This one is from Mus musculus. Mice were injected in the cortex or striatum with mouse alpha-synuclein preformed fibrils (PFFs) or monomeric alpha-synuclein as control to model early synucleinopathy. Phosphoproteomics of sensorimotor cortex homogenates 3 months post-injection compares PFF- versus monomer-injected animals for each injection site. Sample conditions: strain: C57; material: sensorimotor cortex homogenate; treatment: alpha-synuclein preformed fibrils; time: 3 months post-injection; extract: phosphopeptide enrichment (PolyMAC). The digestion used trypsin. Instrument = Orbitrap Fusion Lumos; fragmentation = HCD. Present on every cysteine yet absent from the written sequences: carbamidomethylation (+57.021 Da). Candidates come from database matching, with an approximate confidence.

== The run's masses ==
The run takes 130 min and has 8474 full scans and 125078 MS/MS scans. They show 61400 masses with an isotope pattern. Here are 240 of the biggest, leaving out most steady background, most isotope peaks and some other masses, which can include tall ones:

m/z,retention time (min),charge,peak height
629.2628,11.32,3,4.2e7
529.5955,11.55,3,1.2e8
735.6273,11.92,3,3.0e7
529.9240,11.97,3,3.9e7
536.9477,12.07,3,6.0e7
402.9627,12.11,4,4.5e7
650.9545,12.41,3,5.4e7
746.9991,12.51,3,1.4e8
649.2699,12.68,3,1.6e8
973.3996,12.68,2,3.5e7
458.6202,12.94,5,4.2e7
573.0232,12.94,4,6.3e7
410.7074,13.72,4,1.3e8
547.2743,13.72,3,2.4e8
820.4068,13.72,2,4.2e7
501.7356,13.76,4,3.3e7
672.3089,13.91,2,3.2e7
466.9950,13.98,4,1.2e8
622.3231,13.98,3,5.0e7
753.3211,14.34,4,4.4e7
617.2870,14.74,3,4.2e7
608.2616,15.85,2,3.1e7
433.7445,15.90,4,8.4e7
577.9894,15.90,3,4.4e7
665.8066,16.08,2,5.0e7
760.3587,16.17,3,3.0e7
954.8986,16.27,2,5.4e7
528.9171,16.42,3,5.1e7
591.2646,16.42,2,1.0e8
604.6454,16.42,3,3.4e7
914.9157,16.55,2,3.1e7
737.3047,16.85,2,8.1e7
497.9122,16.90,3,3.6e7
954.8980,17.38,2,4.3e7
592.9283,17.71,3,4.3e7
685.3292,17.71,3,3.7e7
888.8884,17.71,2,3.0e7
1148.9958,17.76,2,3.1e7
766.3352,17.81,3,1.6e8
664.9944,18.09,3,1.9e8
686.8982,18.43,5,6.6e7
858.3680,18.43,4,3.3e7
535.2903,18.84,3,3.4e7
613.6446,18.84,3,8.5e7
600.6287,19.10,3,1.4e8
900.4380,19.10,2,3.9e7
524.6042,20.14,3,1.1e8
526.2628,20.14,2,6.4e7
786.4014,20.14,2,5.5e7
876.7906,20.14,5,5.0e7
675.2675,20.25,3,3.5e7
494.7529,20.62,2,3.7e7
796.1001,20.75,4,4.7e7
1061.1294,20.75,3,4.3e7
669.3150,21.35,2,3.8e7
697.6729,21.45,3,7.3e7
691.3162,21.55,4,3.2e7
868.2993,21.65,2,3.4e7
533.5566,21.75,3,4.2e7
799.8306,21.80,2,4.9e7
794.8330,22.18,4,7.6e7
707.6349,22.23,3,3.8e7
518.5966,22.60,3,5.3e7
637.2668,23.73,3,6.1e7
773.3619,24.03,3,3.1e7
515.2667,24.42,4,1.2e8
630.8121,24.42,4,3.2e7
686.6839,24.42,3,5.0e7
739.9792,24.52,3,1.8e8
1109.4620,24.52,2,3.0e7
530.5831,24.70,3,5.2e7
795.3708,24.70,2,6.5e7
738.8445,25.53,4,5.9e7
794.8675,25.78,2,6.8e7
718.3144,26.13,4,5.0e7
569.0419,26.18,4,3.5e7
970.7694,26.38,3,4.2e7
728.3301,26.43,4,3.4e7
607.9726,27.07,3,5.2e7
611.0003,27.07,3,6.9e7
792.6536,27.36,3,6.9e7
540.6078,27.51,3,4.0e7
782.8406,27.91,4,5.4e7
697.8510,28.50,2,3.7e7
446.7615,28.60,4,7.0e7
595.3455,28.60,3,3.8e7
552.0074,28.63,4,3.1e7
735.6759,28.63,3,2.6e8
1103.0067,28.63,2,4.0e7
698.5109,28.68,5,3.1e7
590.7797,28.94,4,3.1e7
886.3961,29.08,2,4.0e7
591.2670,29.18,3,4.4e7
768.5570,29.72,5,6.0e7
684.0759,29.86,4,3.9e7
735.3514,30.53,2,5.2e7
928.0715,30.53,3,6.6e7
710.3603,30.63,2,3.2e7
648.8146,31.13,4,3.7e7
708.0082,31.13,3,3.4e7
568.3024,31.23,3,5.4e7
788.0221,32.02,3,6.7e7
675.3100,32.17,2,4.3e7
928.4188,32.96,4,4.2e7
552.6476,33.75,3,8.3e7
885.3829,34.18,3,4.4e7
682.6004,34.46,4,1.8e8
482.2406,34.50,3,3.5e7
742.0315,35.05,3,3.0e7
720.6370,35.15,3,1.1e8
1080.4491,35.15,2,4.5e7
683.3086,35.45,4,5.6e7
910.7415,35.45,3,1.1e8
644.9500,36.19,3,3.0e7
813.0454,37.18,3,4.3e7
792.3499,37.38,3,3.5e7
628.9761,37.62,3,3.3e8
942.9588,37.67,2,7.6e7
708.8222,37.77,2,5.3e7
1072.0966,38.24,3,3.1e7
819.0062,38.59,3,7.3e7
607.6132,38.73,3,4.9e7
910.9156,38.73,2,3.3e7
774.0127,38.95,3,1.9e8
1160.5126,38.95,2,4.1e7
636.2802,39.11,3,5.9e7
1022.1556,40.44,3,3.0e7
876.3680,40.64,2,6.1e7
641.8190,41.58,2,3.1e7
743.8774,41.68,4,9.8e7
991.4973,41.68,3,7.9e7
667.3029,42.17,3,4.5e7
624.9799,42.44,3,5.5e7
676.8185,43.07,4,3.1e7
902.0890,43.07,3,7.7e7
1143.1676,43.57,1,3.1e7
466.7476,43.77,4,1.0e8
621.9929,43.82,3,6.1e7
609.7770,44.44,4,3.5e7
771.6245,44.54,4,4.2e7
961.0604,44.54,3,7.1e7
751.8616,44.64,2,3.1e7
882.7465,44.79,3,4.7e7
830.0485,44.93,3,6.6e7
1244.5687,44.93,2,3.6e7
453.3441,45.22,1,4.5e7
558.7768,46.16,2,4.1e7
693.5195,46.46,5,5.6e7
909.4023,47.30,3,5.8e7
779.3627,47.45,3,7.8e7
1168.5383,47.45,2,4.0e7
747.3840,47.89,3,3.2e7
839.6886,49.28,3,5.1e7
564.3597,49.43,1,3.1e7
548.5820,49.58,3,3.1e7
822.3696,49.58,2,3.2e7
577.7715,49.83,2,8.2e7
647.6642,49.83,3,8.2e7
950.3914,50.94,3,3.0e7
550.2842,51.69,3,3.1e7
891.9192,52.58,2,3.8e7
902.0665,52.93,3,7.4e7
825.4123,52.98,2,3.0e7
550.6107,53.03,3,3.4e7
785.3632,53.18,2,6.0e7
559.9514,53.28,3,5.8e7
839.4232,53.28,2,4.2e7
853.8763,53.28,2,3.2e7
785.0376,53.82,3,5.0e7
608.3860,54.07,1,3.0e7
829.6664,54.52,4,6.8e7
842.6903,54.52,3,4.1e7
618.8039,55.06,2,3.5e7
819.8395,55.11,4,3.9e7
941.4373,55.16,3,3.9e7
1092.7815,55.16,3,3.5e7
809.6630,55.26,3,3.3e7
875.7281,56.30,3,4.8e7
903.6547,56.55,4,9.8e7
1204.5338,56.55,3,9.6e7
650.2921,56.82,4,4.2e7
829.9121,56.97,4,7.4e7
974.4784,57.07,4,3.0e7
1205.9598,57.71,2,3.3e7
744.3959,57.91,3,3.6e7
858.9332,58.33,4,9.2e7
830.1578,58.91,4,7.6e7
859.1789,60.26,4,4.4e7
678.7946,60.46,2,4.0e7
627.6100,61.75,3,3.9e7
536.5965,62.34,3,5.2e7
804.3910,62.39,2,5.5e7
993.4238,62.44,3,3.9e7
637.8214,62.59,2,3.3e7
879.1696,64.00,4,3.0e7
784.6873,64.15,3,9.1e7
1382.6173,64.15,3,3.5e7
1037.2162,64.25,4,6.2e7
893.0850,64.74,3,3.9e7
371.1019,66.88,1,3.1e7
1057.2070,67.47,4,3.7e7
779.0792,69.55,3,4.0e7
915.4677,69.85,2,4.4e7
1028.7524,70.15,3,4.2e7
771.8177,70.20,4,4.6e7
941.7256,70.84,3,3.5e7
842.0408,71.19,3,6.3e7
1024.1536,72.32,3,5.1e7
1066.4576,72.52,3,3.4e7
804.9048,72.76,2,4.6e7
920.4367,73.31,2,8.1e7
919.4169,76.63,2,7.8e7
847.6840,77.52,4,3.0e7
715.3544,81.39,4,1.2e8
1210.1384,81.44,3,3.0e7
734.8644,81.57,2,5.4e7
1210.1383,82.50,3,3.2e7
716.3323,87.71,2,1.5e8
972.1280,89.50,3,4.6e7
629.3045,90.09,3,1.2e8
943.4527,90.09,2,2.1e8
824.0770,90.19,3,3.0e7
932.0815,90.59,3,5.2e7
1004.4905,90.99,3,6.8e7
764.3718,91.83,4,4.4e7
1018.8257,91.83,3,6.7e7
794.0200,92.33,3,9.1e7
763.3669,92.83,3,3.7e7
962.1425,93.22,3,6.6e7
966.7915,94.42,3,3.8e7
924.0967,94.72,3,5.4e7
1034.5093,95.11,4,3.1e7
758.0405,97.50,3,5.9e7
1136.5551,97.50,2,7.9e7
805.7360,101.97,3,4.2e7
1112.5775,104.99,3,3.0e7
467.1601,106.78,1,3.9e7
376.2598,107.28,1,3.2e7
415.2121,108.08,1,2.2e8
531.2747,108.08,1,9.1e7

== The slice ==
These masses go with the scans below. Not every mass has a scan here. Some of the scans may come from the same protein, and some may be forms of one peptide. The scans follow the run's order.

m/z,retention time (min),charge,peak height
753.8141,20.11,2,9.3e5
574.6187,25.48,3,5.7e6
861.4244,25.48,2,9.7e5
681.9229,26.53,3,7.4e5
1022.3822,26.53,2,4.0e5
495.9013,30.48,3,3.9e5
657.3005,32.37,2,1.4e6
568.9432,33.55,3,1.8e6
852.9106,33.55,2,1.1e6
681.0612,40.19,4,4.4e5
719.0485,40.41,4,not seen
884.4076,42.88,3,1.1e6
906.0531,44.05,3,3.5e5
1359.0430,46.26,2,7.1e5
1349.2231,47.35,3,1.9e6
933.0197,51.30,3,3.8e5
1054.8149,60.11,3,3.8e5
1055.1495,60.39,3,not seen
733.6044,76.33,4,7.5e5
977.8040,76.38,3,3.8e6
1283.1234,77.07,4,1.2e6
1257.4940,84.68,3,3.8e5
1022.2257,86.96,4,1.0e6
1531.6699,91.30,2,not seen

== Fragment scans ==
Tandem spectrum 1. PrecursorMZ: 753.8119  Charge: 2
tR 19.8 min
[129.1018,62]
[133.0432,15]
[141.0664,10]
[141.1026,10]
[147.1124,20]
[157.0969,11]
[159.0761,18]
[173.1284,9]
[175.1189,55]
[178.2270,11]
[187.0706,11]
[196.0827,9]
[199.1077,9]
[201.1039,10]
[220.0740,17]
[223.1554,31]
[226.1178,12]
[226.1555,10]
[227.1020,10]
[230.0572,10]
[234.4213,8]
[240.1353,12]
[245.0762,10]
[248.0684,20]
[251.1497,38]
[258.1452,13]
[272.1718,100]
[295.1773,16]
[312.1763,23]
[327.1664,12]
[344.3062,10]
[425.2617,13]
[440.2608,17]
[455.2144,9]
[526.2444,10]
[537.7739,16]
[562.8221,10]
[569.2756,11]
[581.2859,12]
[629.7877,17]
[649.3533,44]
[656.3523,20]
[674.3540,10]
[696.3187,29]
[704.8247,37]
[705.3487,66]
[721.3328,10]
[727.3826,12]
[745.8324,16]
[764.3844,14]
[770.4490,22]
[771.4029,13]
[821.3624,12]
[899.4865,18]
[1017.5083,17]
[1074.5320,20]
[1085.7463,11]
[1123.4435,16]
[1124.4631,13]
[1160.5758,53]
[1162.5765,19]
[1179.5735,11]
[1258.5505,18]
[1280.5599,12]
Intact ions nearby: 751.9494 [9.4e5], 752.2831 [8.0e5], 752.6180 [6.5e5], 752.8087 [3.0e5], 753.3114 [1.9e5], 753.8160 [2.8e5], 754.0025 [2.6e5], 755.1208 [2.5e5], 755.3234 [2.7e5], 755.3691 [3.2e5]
Suggested sequence: CSSGAS[Phospho]LDSHLHR
Certainty: almost certain, 98%
Competing matches: none in contention
Explained peaks: y1 175.1189, y2 312.1763, y3 425.2617, y5 649.3533, y6 764.3844, b2 248.0684, y9-H3PO4 1017.5083, y10-H3PO4 1074.5320, y10-H3PO4(2+) 537.7739, y11-H3PO4(2+) 581.2859, b2-H2O 230.0572, a1 133.0432, a2 220.0740, precursor-H3PO4(2+) 704.8247

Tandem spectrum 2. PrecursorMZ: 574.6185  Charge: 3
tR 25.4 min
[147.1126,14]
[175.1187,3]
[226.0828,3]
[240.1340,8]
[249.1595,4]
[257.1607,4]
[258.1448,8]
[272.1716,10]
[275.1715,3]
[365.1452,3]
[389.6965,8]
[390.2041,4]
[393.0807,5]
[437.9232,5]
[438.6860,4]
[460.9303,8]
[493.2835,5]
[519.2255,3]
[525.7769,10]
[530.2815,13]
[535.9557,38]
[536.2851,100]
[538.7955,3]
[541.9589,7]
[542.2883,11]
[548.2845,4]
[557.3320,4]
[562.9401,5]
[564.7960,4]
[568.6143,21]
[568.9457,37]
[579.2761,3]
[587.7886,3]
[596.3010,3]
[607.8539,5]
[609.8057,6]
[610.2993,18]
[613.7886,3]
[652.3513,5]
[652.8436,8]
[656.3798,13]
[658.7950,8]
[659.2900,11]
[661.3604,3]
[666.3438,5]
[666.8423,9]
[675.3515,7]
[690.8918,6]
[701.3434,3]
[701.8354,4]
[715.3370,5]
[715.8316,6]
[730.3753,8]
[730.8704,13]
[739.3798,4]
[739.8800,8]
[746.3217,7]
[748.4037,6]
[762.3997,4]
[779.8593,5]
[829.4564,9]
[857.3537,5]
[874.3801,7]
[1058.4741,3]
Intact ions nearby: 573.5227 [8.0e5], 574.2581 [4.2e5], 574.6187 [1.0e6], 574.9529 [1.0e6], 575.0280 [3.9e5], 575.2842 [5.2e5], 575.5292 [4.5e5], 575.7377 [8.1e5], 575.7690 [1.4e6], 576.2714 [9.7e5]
Suggested sequence: QDS[Phospho]PTKRPALCIQK
Certainty: almost certain, 99%
Competing matches: none in contention
Explained peaks: y1 147.1126, y2 275.1715, y4 548.2845, y7 829.4564, y8(2+) 493.2835, y9(2+) 557.3320, y10(2+) 607.8539, y11(2+) 656.3798, y11(3+) 437.9232, y12(2+) 739.8800, b10(2+) 587.7886, y2-H2O 257.1607, y2-NH3 258.1448, y12-H3PO4(2+) 690.8918, y12-H2O(2+) 730.8704, y13-H3PO4(2+) 748.4037, b2-H2O 226.0828, b3-H2O 393.0807, b7-NH3(2+) 438.6860, b10-H3PO4(2+) 538.7955, b10-NH3(2+) 579.2761, b11-H2O(2+) 658.7950, b11-NH3(2+) 659.2900, b12-H3PO4(2+) 675.3515, b12-H2O(2+) 715.3370, b12-NH3(2+) 715.8316, b13-H3PO4(2+) 739.3798, b13-NH3(2+) 779.8593, precursor-H3PO4(3+) 541.9589, precursor-H2O(3+) 568.6143, precursor-NH3(3+) 568.9457, precursor-H3PO4(3+) 13C 542.2883

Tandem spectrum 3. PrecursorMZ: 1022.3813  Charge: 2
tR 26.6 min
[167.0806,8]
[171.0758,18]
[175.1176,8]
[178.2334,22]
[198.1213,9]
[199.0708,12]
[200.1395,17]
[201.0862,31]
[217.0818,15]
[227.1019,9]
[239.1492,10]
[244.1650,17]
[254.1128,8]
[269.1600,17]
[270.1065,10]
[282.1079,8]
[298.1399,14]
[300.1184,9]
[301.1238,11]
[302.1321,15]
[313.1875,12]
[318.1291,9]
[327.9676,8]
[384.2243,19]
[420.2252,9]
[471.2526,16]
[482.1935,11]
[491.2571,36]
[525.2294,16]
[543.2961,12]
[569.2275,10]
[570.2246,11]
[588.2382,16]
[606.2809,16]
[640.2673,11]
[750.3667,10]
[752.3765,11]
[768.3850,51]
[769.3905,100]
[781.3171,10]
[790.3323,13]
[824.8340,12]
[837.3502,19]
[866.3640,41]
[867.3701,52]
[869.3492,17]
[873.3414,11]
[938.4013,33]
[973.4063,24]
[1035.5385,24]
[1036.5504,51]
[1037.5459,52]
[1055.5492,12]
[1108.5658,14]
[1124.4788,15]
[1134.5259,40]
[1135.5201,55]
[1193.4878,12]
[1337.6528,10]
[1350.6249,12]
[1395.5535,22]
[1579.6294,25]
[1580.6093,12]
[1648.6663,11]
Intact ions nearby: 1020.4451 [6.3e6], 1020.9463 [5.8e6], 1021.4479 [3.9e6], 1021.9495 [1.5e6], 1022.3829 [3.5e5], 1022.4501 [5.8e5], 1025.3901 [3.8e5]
Suggested sequence: AKS[Phospho]PSSDS[Phospho]WTCADASTGR
Certainty: highly likely, 90%
Competing matches: AKS[Phospho]PSS[Phospho]DSWTCADASTGR, less likely, 5%
The doubt is over which residue is modified.
Explained peaks (top candidate): y1 175.1176, y4 420.2252, y5 491.2571, y6 606.2809, y8 837.3502, y9 938.4013, y10 1124.4788, b2 200.1395, y11-H3PO4 1193.4878, y13-H3PO4 1395.5535, y15-H3PO4 1579.6294, y15-H3PO4(2+) 790.3323, b3-H3PO4 269.1600

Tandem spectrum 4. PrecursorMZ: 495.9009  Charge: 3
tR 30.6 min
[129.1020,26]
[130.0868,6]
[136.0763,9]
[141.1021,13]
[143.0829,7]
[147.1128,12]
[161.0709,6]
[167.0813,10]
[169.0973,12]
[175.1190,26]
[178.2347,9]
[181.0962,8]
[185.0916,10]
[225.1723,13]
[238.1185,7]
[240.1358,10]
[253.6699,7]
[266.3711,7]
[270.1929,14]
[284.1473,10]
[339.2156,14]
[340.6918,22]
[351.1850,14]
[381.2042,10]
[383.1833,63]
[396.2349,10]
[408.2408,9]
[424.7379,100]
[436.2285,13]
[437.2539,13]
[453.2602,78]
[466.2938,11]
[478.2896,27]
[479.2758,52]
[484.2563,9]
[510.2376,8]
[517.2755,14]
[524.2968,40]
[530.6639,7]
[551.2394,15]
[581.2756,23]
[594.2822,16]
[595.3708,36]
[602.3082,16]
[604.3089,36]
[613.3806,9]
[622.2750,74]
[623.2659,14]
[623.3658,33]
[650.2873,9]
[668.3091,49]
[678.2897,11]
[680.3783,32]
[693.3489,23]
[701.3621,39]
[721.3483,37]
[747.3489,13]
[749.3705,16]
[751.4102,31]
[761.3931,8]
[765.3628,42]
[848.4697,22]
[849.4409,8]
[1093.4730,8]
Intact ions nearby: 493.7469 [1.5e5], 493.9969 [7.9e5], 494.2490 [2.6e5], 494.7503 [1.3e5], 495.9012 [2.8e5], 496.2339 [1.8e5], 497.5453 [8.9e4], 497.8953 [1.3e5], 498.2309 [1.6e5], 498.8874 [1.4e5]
Suggested sequence: RLS[Phospho]GGAVPSASM[Oxidation]TR
Certainty: almost certain, 99%
Competing matches: none in contention
Explained peaks: y1 175.1190, y4 510.2376, y5 581.2756, y6 668.3091, y7 765.3628, y7(2+) 383.1833, b2 270.1929, b5 551.2394, b6 622.2750, b7 721.3483, y5-CH4SO 517.2755, y6-CH4SO 604.3089, y7-CH4SO 701.3621, y7-H2O 747.3489, y7-CH4SO(2+) 351.1850, b3-H3PO4 339.2156, b4-H3PO4 396.2349, b5-H3PO4 453.2602, b6-H3PO4 524.2968, b7-H3PO4 623.3658, a6 594.2822, a7 693.3489, int(PS-H2O) 167.0813, int(PS) 185.0916

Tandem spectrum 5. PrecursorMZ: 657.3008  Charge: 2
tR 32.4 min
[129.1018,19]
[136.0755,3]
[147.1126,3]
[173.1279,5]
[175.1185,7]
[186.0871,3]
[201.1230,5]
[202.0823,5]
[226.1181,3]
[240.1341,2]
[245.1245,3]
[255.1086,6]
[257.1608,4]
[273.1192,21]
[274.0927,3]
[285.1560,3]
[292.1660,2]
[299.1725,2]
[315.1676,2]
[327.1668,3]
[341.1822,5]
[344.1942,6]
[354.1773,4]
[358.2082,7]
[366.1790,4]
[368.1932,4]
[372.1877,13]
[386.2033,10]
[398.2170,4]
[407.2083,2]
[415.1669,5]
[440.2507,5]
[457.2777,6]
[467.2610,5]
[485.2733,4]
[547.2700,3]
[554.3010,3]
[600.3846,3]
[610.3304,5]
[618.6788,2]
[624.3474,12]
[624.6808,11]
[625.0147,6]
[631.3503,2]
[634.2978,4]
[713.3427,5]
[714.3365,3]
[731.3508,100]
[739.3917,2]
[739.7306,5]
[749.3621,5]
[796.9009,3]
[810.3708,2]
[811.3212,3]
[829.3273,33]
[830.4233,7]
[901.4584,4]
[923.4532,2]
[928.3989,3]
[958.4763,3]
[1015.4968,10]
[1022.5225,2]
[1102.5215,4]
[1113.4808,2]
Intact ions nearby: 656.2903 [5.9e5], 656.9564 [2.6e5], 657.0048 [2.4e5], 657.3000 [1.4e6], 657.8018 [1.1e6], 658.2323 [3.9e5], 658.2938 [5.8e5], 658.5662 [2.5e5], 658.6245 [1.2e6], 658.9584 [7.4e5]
Suggested sequence: LSGGAVPSAS[Phospho]MTR
Certainty: more likely than not, 70%
Competing matches: LSGGAVPS[Phospho]ASMTR, less likely, 25%
The doubt is over which residue is modified.
Explained peaks (top candidate): y1 175.1185, y3 407.2083, y7 829.3273, y7(2+) 415.1669, y8 928.3989, y11 1113.4808, b2 201.1230, b4 315.1676, b5 386.2033, b6 485.2733, y5-H3PO4 547.2700, y6-H3PO4 634.2978, y7-H3PO4 731.3508, y7-H2O 811.3212, y7-H3PO4(2+) 366.1790, y8-H3PO4 830.4233, y9-H3PO4 901.4584, y10-H3PO4 958.4763, y11-H3PO4 1015.4968, y12-H3PO4 1102.5215, b3-H2O 240.1341, b5-H2O 368.1932, b6-H2O 467.2610, a2 173.1279, a5 358.2082, a6 457.2777, int(GGA) 186.0871, int(SGG) 202.0823, int(SGGA) 273.1192, int(GGAV) 285.1560

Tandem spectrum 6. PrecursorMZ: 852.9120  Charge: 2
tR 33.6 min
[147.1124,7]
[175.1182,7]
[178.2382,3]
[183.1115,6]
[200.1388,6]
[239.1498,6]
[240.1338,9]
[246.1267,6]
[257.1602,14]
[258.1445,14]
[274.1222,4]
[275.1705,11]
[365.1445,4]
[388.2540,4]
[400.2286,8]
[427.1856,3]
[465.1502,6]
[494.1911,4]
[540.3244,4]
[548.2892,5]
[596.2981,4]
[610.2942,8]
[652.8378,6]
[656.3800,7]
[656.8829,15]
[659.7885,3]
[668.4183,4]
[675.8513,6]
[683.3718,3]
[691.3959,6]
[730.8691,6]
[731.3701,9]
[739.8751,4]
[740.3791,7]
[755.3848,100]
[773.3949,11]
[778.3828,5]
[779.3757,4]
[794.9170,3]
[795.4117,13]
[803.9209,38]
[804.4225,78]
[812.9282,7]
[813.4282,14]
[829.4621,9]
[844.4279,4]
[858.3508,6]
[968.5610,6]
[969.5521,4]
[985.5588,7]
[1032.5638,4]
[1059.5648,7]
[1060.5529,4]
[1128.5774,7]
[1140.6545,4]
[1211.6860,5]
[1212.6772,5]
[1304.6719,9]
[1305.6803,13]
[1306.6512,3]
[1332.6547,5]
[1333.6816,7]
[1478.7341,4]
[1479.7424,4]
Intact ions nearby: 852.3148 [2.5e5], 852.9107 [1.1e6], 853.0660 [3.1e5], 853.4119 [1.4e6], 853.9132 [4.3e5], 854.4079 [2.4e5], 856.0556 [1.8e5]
Compared with scan 2, the neutral mass is about 17.02 Da lighter. Shared peaks include scan 2's y1, y2, y4, y7, y11(2+) and y12(2+).
Suggested sequence: [Gln->pyro-Glu]-QDS[Phospho]PTKRPALCIQK
Certainty: highly likely, 95%
Competing matches: none in contention
Explained peaks: y1 147.1124, y2 275.1705, y3 388.2540, y4 548.2892, y7 829.4621, y8 985.5588, y11(2+) 656.3800, y12(2+) 739.8751, y2-H2O 257.1602, y2-NH3 258.1445, y12-NH3(2+) 731.3701, b5-H3PO4 494.1911, b7-H3PO4 778.3828, b7-H2O 858.3508, b10-H3PO4 1059.5648, b11-H3PO4(2+) 610.2942, b13-H3PO4(2+) 730.8691, precursor-H3PO4(2+) 803.9209, y12(2+) 13C 740.3791

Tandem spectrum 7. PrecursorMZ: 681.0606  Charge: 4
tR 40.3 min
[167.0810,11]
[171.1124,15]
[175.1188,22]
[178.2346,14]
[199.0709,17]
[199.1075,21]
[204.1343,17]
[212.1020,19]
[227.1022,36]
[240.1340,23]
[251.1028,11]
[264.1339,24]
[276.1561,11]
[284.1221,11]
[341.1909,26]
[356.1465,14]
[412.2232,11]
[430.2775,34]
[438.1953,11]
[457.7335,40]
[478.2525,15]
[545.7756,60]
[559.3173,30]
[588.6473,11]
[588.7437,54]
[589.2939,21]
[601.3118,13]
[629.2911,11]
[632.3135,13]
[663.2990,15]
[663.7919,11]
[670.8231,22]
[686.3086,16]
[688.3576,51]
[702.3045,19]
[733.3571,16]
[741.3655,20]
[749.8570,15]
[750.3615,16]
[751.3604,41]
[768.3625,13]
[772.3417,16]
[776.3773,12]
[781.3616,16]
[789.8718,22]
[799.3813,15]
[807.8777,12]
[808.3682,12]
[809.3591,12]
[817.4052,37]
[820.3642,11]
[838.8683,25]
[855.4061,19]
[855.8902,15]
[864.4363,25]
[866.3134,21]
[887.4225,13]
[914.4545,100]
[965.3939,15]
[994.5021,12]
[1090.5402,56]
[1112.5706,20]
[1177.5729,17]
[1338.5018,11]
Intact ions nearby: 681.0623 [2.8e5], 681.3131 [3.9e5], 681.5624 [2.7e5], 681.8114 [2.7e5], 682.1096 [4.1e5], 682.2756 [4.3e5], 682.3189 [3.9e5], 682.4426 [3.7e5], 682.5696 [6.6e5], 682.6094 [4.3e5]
Suggested sequence: VADEDRLGQKS[Phospho]PDANMPEEEGVVR
Certainty: highly likely, 90%
Competing matches: none in contention
Explained peaks: y1 175.1188, y4 430.2775, y5 559.3173, y6 688.3576, y7 817.4052, y8 914.4545, y8(2+) 457.7335, b2 171.1124, b6 686.3086, b7 799.3813, b10 1112.5706, b15(2+) 838.8683, b15-H3PO4(2+) 789.8718, b16-H3PO4(2+) 855.4061, int(PDA) 284.1221, int(PEE) 356.1465

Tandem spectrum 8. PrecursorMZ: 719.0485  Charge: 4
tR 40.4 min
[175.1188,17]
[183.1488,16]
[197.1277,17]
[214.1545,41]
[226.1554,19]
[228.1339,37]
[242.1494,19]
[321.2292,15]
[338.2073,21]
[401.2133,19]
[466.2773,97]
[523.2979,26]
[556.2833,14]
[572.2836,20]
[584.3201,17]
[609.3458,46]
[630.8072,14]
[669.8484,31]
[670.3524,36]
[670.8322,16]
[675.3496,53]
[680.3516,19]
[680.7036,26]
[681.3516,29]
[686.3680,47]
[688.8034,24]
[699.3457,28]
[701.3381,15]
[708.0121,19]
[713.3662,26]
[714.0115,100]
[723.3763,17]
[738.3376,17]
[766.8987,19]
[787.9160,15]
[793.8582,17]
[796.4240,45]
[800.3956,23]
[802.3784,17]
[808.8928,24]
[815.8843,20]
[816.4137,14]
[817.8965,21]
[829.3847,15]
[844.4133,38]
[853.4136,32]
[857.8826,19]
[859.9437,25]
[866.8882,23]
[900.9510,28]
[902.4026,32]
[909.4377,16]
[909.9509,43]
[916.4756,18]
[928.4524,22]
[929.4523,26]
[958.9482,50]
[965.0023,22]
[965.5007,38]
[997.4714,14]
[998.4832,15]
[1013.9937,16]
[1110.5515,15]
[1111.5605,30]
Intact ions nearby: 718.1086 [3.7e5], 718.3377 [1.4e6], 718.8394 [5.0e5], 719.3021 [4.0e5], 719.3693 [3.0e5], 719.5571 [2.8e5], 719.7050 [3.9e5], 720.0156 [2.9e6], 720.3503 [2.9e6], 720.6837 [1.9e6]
Suggested sequence: RS[Phospho]PQGSSESTSSDKEDDEATDYVFR
Certainty: less likely, 20%
Competing matches: RSPQGSSES[Phospho]TSSDKEDDEATDYVFR, less likely, 15%; RSPQGSSESTS[Phospho]SDKEDDEATDYVFR, less likely, 5%; RSPQGSSEST[Phospho]SSDKEDDEATDYVFR, less likely, 5%
The doubt is over which residue is modified.
Explained peaks (top candidate): y1 175.1188, y4 584.3201, y5 699.3457, y6 800.3956, y7-H2O 853.4136

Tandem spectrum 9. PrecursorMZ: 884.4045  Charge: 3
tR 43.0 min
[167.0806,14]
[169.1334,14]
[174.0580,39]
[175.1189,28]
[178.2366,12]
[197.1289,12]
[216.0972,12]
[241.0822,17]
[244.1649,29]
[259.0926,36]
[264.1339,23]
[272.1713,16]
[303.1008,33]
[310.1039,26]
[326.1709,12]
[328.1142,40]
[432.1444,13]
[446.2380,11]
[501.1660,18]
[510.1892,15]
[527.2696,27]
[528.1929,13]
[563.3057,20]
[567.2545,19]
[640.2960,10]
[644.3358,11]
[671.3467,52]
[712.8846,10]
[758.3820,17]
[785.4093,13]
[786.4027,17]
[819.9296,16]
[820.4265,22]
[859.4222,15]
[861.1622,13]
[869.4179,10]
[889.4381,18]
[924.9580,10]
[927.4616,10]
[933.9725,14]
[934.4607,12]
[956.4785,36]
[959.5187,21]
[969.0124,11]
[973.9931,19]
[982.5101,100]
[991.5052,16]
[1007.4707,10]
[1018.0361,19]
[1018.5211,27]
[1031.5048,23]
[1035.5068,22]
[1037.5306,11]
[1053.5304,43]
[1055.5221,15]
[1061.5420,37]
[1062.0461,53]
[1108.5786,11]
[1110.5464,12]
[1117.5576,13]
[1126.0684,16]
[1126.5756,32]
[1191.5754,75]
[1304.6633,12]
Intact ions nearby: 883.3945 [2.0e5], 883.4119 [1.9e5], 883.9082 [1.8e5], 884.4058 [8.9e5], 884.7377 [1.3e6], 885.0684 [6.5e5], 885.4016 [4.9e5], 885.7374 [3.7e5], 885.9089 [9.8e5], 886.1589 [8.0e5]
Suggested sequence: [Acetyl]-MEESAPVESQGQLPS[Phospho]PHHGSLRR
Certainty: highly likely, 85%
Competing matches: none in contention
Explained peaks: y1 175.1189, y8 959.5187, y18(2+) 1031.5048, y20(2+) 1110.5464, b1 174.0580, b2 303.1008, b3 432.1444, y10-H3PO4(2+) 563.3057, y15-H3PO4(2+) 819.9296, y17-H3PO4(2+) 933.9725, y18-H3PO4(2+) 982.5101, y19-H3PO4(2+) 1018.0361, y20-H3PO4(2+) 1061.5420, y21-H3PO4(2+) 1126.0684, b4-H2O 501.1660, int(PVE) 326.1709, y15-H3PO4(2+) 13C 820.4265, y20-H3PO4(2+) 13C 1062.0461, y21-H3PO4(2+) 13C 1126.5756

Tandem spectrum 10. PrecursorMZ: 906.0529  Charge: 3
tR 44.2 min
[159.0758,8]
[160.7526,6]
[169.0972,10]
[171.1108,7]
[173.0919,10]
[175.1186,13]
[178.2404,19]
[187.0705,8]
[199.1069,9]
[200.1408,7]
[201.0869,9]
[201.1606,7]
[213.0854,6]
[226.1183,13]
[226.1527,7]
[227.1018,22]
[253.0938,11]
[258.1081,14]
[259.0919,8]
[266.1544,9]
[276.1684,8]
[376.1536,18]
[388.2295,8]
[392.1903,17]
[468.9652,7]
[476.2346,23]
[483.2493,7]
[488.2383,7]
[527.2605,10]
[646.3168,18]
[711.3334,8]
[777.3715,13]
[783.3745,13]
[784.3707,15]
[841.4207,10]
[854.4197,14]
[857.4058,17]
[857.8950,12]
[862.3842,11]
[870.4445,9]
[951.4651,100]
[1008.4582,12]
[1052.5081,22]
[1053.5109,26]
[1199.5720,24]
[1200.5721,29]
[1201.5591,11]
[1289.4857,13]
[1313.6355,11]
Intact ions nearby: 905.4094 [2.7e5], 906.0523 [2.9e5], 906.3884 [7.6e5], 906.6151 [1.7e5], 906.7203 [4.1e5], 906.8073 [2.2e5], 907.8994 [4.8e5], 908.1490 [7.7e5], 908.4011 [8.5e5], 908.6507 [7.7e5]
Suggested sequence: NSS[Phospho]PRS[Phospho]PTNSSEIFTPAHEENVR
Certainty: less likely, 20%
Competing matches: NSSPRS[Phospho]PTNSS[Phospho]EIFTPAHEENVR, less likely, 10%; NSS[Phospho]PRSPTNSS[Phospho]EIFTPAHEENVR, less likely, 10%; NSSPRS[Phospho]PTNS[Phospho]SEIFTPAHEENVR, less likely, 10%
The doubt is over which residue is modified.
Explained peaks (top candidate): y1 175.1186, y3 388.2295, y5 646.3168, y6 783.3745, y6(2+) 392.1903, y7 854.4197, y8 951.4651, y8(2+) 476.2346, y9 1052.5081, y10 1199.5720, y9 13C 1053.5109, y10 13C 1200.5721

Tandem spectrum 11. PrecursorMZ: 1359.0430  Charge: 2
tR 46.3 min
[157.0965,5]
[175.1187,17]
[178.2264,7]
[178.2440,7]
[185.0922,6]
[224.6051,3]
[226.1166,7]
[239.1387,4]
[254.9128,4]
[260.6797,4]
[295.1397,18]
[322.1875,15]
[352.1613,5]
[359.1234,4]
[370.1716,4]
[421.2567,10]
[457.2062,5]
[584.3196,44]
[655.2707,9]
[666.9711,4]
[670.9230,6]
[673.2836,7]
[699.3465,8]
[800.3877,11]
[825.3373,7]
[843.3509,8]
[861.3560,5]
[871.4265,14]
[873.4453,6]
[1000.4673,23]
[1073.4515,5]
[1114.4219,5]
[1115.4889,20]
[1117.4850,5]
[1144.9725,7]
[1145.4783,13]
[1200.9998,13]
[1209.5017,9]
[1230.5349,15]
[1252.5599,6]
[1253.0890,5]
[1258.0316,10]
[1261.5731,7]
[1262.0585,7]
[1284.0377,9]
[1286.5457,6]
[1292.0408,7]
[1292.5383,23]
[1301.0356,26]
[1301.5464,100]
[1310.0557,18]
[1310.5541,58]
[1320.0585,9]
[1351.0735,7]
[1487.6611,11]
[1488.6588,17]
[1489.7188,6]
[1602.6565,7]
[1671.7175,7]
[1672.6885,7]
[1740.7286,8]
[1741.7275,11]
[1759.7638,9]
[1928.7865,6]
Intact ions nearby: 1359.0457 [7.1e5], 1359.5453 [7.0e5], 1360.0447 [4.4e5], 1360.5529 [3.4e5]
Suggested sequence: SPQGSSESTSS[Phospho]DKEDDEATDYVFR
Certainty: more likely than not, 70%
Competing matches: SPQGSSESTS[Phospho]SDKEDDEATDYVFR, less likely, 20%
The doubt is over which residue is modified.
Explained peaks (top candidate): y1 175.1187, y2 322.1875, y3 421.2567, y4 584.3196, y5 699.3465, y6 800.3877, y7 871.4265, y8 1000.4673, y9 1115.4889, y10 1230.5349, y12 1487.6611, b2 185.0922, b4 370.1716, b5 457.2062, b7 673.2836, b9 861.3560, y14-H3PO4 1671.7175, b3-H2O 295.1397, b4-H2O 352.1613, b7-H2O 655.2707, b9-H2O 843.3509, a2 157.0965, precursor-H3PO4(2+) 1310.0557, y12 13C 1488.6588

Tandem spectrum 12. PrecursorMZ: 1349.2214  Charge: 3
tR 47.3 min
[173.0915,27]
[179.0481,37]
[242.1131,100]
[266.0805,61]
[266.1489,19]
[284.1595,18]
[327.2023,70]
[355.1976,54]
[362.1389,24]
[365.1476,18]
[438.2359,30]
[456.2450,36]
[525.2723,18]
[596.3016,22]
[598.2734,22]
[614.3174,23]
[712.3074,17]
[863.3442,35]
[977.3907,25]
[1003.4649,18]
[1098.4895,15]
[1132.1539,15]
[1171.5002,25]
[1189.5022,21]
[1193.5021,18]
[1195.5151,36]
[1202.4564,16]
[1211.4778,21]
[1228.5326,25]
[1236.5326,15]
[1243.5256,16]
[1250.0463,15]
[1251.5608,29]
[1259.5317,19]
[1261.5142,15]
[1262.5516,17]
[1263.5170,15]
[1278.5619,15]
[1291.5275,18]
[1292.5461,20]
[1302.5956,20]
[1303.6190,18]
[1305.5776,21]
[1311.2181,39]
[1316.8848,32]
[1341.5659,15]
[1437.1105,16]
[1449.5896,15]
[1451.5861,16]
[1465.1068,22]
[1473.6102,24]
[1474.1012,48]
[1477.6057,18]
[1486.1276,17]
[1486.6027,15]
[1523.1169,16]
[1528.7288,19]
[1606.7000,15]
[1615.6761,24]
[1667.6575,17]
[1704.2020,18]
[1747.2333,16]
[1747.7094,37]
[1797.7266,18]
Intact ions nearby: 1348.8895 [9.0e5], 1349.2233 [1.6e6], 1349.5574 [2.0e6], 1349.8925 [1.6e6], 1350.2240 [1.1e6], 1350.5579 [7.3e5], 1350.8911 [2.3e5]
Suggested sequence: TAS[Phospho]LTSASSVDGSRPQPCAHSDSSEGMGQVNHTMEVSC as its M+1 isotope
Certainty: about even, 40%
Competing matches: T[Phospho]ASLTSASSVDGSRPQPCAHSDSSEGMGQVNHTMEVSC as its M+1 isotope, less likely, 10%; TASLTSASSVDGS[Phospho]RPQ[Deamidated]PCAHSDSSEGMGQVNHTMEVSC, less likely, 5%; TASLTSASSVDGSRPQPCAHS[Phospho]DSSEGMGQVNHTMEVSC as its M+1 isotope, less likely, 5%
Explained peaks (top candidate): y1 179.0481, y2 266.0805, y3 365.1476, y7 863.3442, y8 977.3907, y11 1261.5142, y13 1449.5896, y36(3+) 1291.5275, b2 173.0915, y11-H2O 1243.5256, b3-H3PO4 242.1131, b4-H3PO4 355.1976, b5-H3PO4 456.2450, b7-H3PO4 614.3174, int(TME) 362.1389

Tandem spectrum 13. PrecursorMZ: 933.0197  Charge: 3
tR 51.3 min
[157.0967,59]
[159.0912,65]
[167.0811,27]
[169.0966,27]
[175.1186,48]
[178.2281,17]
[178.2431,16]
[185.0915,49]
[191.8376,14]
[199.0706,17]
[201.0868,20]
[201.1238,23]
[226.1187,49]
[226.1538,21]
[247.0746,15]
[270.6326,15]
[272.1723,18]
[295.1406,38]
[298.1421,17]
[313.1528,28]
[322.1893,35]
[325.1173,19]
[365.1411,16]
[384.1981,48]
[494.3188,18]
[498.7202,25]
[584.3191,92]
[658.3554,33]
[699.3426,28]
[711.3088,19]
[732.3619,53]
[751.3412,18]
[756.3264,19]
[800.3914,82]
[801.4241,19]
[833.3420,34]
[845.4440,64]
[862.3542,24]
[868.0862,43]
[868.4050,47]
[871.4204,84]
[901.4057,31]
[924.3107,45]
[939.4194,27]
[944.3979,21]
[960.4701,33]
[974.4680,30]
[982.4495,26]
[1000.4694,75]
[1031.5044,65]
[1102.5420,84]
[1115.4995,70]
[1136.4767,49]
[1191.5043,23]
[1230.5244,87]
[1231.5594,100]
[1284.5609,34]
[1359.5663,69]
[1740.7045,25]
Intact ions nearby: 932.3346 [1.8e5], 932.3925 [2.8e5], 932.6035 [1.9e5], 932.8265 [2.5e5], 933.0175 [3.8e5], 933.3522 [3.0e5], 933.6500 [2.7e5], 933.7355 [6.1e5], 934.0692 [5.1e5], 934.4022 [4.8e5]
Suggested sequence: SPQGSS[Phospho]ES[Phospho]TSSDKEDDEATDYVFR
Certainty: less likely, 20%
Competing matches: SPQGS[Phospho]S[Phospho]ESTSSDKEDDEATDYVFR, less likely, 5%; SPQGS[Phospho]SES[Phospho]TSSDKEDDEATDYVFR, less likely, 5%; SPQGSS[Phospho]ESTS[Phospho]SDKEDDEATDYVFR, less likely, 5%
The doubt is over which residue is modified.
Explained peaks (top candidate): y1 175.1186, y2 322.1893, y4 584.3191, y5 699.3426, y6 800.3914, y7 871.4204, y8 1000.4694, y9 1115.4995, y10 1230.5244, y11 1359.5663, b2 185.0915, b3 313.1528, y8-H2O 982.4495, b2-H2O 167.0811, b3-H2O 295.1406, a2 157.0967, int(EA) 201.0868, int(PQ) 226.1187

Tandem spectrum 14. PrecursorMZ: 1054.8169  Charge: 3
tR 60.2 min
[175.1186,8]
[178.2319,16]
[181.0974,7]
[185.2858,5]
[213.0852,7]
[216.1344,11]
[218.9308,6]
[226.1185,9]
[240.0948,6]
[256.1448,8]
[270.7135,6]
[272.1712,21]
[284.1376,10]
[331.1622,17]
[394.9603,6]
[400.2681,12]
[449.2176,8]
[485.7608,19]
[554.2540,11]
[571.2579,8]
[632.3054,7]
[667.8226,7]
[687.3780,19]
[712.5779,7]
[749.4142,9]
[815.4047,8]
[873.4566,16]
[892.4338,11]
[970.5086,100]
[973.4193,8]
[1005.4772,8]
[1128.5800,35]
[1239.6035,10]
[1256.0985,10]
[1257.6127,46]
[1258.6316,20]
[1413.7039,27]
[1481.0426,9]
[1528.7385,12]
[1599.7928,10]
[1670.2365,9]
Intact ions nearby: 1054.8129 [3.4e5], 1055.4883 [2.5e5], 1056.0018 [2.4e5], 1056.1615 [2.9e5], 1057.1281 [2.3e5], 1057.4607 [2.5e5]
Suggested sequence: SKDPGS[Phospho]PQLNQEAMADGVEGTPWSAEKPR
Certainty: almost certain, 99%
Competing matches: none in contention
Explained peaks: y1 175.1186, y2 272.1712, y3 400.2681, y6 687.3780, y7 873.4566, y8 970.5086, y8(2+) 485.7608, y10 1128.5800, y11 1257.6127, y13 1413.7039, y14 1528.7385, y23(2+) 1256.0985, b2 216.1344, b3 331.1622, y11-H2O 1239.6035, b6-H3PO4 554.2540, b12-H3PO4(2+) 632.3054, b13-H3PO4(2+) 667.8226, int(DP) 213.0852, int(PQ) 226.1185, int(PW-CO) 256.1448, int(PW) 284.1376

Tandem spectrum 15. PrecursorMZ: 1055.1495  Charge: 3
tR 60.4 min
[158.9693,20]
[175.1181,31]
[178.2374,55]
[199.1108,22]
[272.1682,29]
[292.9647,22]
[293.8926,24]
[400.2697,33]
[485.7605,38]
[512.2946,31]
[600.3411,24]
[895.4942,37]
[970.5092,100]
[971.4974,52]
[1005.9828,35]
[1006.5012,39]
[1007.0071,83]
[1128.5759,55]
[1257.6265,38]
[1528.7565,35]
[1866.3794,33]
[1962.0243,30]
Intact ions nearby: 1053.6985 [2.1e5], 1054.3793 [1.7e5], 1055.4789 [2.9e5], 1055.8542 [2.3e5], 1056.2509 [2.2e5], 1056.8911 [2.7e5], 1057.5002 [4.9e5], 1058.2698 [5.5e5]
Suggested sequence: SKDPGS[Phospho]PQLNQEAMADGVEGTPWSAEKPR as its M+1 isotope
Certainty: more likely than not, 75%
Competing matches: S[Phospho]KDPGSPQLNQEAMADGVEGTPWSAEKPR as its M+1 isotope, less likely, 10%
The doubt is over which residue is modified.
Explained peaks (top candidate): y1 175.1181, y2 272.1682, y3 400.2697, y5 600.3411, y8 970.5092, y8(2+) 485.7605, y10 1128.5759, y11 1257.6265, y14 1528.7565, b2-NH3 199.1108, b10-H3PO4 1006.5012

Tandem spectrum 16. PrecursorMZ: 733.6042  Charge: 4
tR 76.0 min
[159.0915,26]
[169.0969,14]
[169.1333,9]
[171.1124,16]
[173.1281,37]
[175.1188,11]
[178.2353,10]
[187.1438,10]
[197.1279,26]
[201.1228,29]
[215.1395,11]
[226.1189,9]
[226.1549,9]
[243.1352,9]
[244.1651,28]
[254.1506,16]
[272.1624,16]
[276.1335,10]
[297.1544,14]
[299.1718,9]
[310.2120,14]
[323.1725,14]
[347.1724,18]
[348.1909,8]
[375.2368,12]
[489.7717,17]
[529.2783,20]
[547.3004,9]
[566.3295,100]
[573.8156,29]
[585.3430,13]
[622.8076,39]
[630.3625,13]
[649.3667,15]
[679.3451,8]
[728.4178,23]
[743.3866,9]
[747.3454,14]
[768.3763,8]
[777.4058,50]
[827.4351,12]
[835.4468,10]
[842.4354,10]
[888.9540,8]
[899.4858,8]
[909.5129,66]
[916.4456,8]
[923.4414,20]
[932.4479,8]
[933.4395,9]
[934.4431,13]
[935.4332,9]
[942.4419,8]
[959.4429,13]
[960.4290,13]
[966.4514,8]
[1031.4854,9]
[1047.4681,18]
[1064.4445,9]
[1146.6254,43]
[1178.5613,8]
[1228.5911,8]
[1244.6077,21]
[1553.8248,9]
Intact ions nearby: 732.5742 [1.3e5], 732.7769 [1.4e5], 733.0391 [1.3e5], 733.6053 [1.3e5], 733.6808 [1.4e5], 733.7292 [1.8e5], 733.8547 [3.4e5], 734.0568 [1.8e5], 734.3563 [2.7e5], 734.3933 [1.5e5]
Suggested sequence: VATLAEGKEWSLESSPAQNWT[Phospho]PPQPK
Certainty: highly likely, 90%
Competing matches: none in contention
Explained peaks: y2 244.1651, y5 566.3295, y6 747.3454, y7 933.4395, y8 1047.4681, b2 171.1124, b3 272.1624, b9 899.4858, y2-H2O 226.1549, y6-H3PO4 649.3667, y7-H3PO4 835.4468, b3-H2O 254.1506, b18-NH3(2+) 934.4431, int(PAQ) 297.1544, int(PPQ) 323.1725, immonium W 159.0915

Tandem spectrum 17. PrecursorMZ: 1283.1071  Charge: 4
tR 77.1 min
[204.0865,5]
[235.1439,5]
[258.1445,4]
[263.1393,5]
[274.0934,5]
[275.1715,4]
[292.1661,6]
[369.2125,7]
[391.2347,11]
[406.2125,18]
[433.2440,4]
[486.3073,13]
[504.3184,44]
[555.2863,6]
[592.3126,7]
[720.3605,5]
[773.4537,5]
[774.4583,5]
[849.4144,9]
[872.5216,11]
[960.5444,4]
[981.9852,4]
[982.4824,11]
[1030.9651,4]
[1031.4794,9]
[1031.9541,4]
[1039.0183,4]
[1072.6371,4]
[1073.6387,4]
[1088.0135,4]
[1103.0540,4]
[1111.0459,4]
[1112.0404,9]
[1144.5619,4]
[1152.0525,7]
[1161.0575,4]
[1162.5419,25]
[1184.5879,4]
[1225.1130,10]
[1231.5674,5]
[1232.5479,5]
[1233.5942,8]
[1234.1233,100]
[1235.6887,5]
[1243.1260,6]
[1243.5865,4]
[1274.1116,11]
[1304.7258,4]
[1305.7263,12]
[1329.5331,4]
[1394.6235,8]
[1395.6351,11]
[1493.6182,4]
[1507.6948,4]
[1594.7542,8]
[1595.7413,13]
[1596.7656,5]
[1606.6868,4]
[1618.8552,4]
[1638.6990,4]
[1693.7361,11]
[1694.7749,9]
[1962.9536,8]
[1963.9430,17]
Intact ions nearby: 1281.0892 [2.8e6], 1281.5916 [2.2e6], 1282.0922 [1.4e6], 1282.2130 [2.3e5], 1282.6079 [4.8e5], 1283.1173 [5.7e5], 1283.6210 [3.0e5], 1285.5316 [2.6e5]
Suggested sequence: none found

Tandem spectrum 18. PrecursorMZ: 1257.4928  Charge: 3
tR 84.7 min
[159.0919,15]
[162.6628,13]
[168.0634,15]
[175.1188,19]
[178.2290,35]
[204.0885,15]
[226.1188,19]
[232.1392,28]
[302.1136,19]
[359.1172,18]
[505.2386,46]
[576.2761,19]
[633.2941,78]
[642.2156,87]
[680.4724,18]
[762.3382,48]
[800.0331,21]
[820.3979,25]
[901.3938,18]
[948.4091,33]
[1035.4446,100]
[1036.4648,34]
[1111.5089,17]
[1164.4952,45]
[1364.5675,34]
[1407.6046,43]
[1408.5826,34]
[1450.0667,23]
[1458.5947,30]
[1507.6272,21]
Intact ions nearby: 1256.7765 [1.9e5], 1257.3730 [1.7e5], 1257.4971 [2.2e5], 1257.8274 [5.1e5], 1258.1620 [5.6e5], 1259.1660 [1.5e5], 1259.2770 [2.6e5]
Suggested sequence: S[Phospho]SDSWDVWGSGSASNNKNSN[Deamidated]SDGWESWEGASGEGR
Certainty: less likely, 10%
Competing matches: S[Phospho]SDSWDVWGSGSASNNKN[Deamidated]SNSDGWESWEGASGEGR, less likely, 10%; S[Phospho]SDSWDVWGSGSASNN[Deamidated]KNSNSDGWESWEGASGEGR, less likely, 10%; S[Phospho]SDSWDVWGSGSASN[Deamidated]NKNSNSDGWESWEGASGEGR, less likely, 10%
Explained peaks (top candidate): y1 175.1188, y2 232.1392, y5 505.2386, y6 576.2761, y7 633.2941, y8 762.3382, y9 948.4091, y10 1035.4446, y11 1164.4952, y13 1407.6046, y27(2+) 1364.5675, b4-H3PO4 359.1172, int(WD) 302.1136, immonium W 159.0919

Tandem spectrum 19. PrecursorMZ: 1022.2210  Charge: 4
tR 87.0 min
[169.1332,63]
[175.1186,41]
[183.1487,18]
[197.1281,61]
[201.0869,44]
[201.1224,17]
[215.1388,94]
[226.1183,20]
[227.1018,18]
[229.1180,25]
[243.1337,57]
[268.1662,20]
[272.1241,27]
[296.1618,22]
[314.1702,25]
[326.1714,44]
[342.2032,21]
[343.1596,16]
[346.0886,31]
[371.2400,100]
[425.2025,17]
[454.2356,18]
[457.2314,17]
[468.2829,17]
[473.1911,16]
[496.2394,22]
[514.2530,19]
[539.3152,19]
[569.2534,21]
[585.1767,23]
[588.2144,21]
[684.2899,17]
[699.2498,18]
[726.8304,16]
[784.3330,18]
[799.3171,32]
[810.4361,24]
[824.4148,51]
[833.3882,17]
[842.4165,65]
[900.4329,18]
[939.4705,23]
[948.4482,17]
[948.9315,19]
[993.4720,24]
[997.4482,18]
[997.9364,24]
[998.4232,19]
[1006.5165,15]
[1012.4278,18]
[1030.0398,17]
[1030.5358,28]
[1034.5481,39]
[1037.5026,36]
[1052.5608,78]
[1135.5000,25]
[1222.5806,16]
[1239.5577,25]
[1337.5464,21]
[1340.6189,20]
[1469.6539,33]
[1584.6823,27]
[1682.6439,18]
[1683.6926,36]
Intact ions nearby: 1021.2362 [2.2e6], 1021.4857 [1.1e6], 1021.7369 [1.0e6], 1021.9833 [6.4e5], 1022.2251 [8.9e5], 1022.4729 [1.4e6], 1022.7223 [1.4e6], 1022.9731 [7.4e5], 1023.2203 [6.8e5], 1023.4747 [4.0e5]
Suggested sequence: ELAEAAKEPLPVEQDDDIEVIVDETSDHTEETS[Phospho]PVR
Certainty: about even, 55%
Competing matches: ELAEAAKEPLPVEQDDDIEVIVDETSDHTEET[Phospho]SPVR, less likely, 15%; ELAEAAKEPLPVEQDDDIEVIVDETSDHT[Phospho]EETSPVR, less likely, 15%
The doubt is over which residue is modified.
Explained peaks (top candidate): y1 175.1186, y3 371.2400, y8 998.4232, y9 1135.5000, y11 1337.5464, y14 1682.6439, y17(2+) 997.4482, y20(3+) 784.3330, b2 243.1337, b3 314.1702, b5 514.2530, b8 842.4165, b9 939.4705, b10 1052.5608, y8-H3PO4 900.4329, y9-H3PO4 1037.5026, y11-H3PO4 1239.5577, y12-H3PO4 1340.6189, y13-H3PO4 1469.6539, y14-H3PO4 1584.6823, y17-H3PO4(2+) 948.4482, b3-H2O 296.1618, b4-H2O 425.2025, b5-H2O 496.2394, b8-H2O 824.4148, b10-H2O 1034.5481, a2 215.1388, int(PV-CO) 169.1332, int(PV) 197.1281, int(AE) 201.0869, int(VE-CO) 201.1224, int(EP) 227.1018, int(VE) 229.1180, int(AEA) 272.1241, int(PVE) 326.1714, int(IEV) 342.2032, int(AEAA) 343.1596, int(DDD) 346.0886, int(DIEV) 457.2314, int(KEPL) 468.2829, int(DDIE) 473.1911, int(PVEQD) 569.2534

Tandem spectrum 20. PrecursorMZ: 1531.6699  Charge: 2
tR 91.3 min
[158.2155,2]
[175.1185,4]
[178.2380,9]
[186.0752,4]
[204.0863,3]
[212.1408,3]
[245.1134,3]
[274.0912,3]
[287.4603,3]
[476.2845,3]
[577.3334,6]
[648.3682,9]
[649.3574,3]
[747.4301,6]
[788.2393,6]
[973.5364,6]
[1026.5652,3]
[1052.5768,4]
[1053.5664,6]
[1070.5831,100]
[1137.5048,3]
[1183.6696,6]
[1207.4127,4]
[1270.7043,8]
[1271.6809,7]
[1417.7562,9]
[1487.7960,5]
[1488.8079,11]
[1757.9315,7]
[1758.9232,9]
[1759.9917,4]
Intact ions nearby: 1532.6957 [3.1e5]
Suggested sequence: FGQS[Phospho]PSCACDDPATAFSLPPEVATSTLR
Certainty: more likely than not, 75%
Competing matches: FGQSPS[Phospho]CACDDPATAFSLPPEVATSTLR, less likely, 15%
The doubt is over which residue is modified.
Explained peaks (top candidate): y1 175.1185, y4 476.2845, y5 577.3334, y6 648.3682, y7 747.4301, y9 973.5364, y10 1070.5831, y11 1183.6696, y12 1270.7043, y13 1417.7562, y14 1488.8079, y17 1757.9315, y10-H2O 1052.5768, y10-NH3 1053.5664, b11-H3PO4 1207.4127, y17 13C 1758.9232

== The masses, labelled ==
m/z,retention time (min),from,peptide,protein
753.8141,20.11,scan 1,CSSGAS[Phospho]LDSHLHR,Sgsm1
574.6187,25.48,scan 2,QDS[Phospho]PTKRPALCIQK,Sgsm1
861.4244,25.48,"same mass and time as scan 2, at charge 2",QDS[Phospho]PTKRPALCIQK,Sgsm1
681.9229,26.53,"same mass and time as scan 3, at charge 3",AKS[Phospho]PSSDS[Phospho]WTCADASTGR (site uncertain),Arfgap1
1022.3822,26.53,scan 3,AKS[Phospho]PSSDS[Phospho]WTCADASTGR (site uncertain),Arfgap1
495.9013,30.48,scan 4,RLS[Phospho]GGAVPSASM[Oxidation]TR,Ndrg4
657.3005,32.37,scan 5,LSGGAVPSAS[Phospho]MTR (site uncertain),Ndrg4
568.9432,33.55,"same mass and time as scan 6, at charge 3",[Gln->pyro-Glu]-QDS[Phospho]PTKRPALCIQK,Sgsm1
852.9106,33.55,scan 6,[Gln->pyro-Glu]-QDS[Phospho]PTKRPALCIQK,Sgsm1
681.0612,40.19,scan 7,VADEDRLGQKS[Phospho]PDANMPEEEGVVR,Rcsd1
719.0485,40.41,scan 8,RS[Phospho]PQGSSESTSSDKEDDEATDYVFR (only a guess),"Sgsm1, if the peptide is right"
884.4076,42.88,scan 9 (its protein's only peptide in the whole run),[Acetyl]-MEESAPVESQGQLPS[Phospho]PHHGSLRR,Tmem169 (rests on one peptide)
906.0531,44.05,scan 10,NSS[Phospho]PRS[Phospho]PTNSSEIFTPAHEENVR (only a guess),"Mcrip1, if the peptide is right"
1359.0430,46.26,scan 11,SPQGSSESTSS[Phospho]DKEDDEATDYVFR (site uncertain),Sgsm1
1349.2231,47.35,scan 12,TAS[Phospho]LTSASSVDGSRPQPCAHSDSSEGMGQVNHTMEVSC as its M+1 isotope (only a guess),"Ndrg4, if the peptide is right"
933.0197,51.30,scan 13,SPQGSS[Phospho]ES[Phospho]TSSDKEDDEATDYVFR (only a guess),"Sgsm1, if the peptide is right"
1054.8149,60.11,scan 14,SKDPGS[Phospho]PQLNQEAMADGVEGTPWSAEKPR,Rcsd1
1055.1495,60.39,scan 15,SKDPGS[Phospho]PQLNQEAMADGVEGTPWSAEKPR as its M+1 isotope (site uncertain),Rcsd1
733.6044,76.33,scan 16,VATLAEGKEWSLESSPAQNWT[Phospho]PPQPK,Arfgap1
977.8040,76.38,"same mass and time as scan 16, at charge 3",VATLAEGKEWSLESSPAQNWT[Phospho]PPQPK,Arfgap1
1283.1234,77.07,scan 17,unassigned,-
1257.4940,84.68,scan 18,S[Phospho]SDSWDVWGSGSASNNKNSN[Deamidated]SDGWESWEGASGEGR (only a guess),"Arfgap1, if the peptide is right"
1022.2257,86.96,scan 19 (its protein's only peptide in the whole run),ELAEAAKEPLPVEQDDDIEVIVDETSDHTEETS[Phospho]PVR (site uncertain),Atg16l1 (rests on one peptide)
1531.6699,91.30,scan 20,FGQS[Phospho]PSCACDDPATAFSLPPEVATSTLR (site uncertain),Xkr4

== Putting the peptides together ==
- Scans 1, 2, 6 and 11: 3 peptides of Small G protein signaling modulator 1 (Sgsm1, Q8BPQ7). These scans cover residues 213-226, 397-420 and 628-640 of its 1093 residues. Scans 8 and 13 may belong here too.
- Scans 3 and 16: 2 peptides of ADP-ribosylation factor GTPase-activating protein 1 (Arfgap1, Q9EPJ9). These scans cover residues 115-140 and 340-357 of its 414 residues. Scan 18 may belong here too.
- Scans 4 and 5: 2 peptides of Protein NDRG4 (Ndrg4, Q8BTG7). These scans cover residues 296-309 of its 352 residues. Scan 12 may belong here too.
- Scans 7, 14 and 15: 2 peptides of CapZ-interacting protein (Rcsd1, Q3UZA1). These scans cover residues 211-239 and 323-346 of its 412 residues.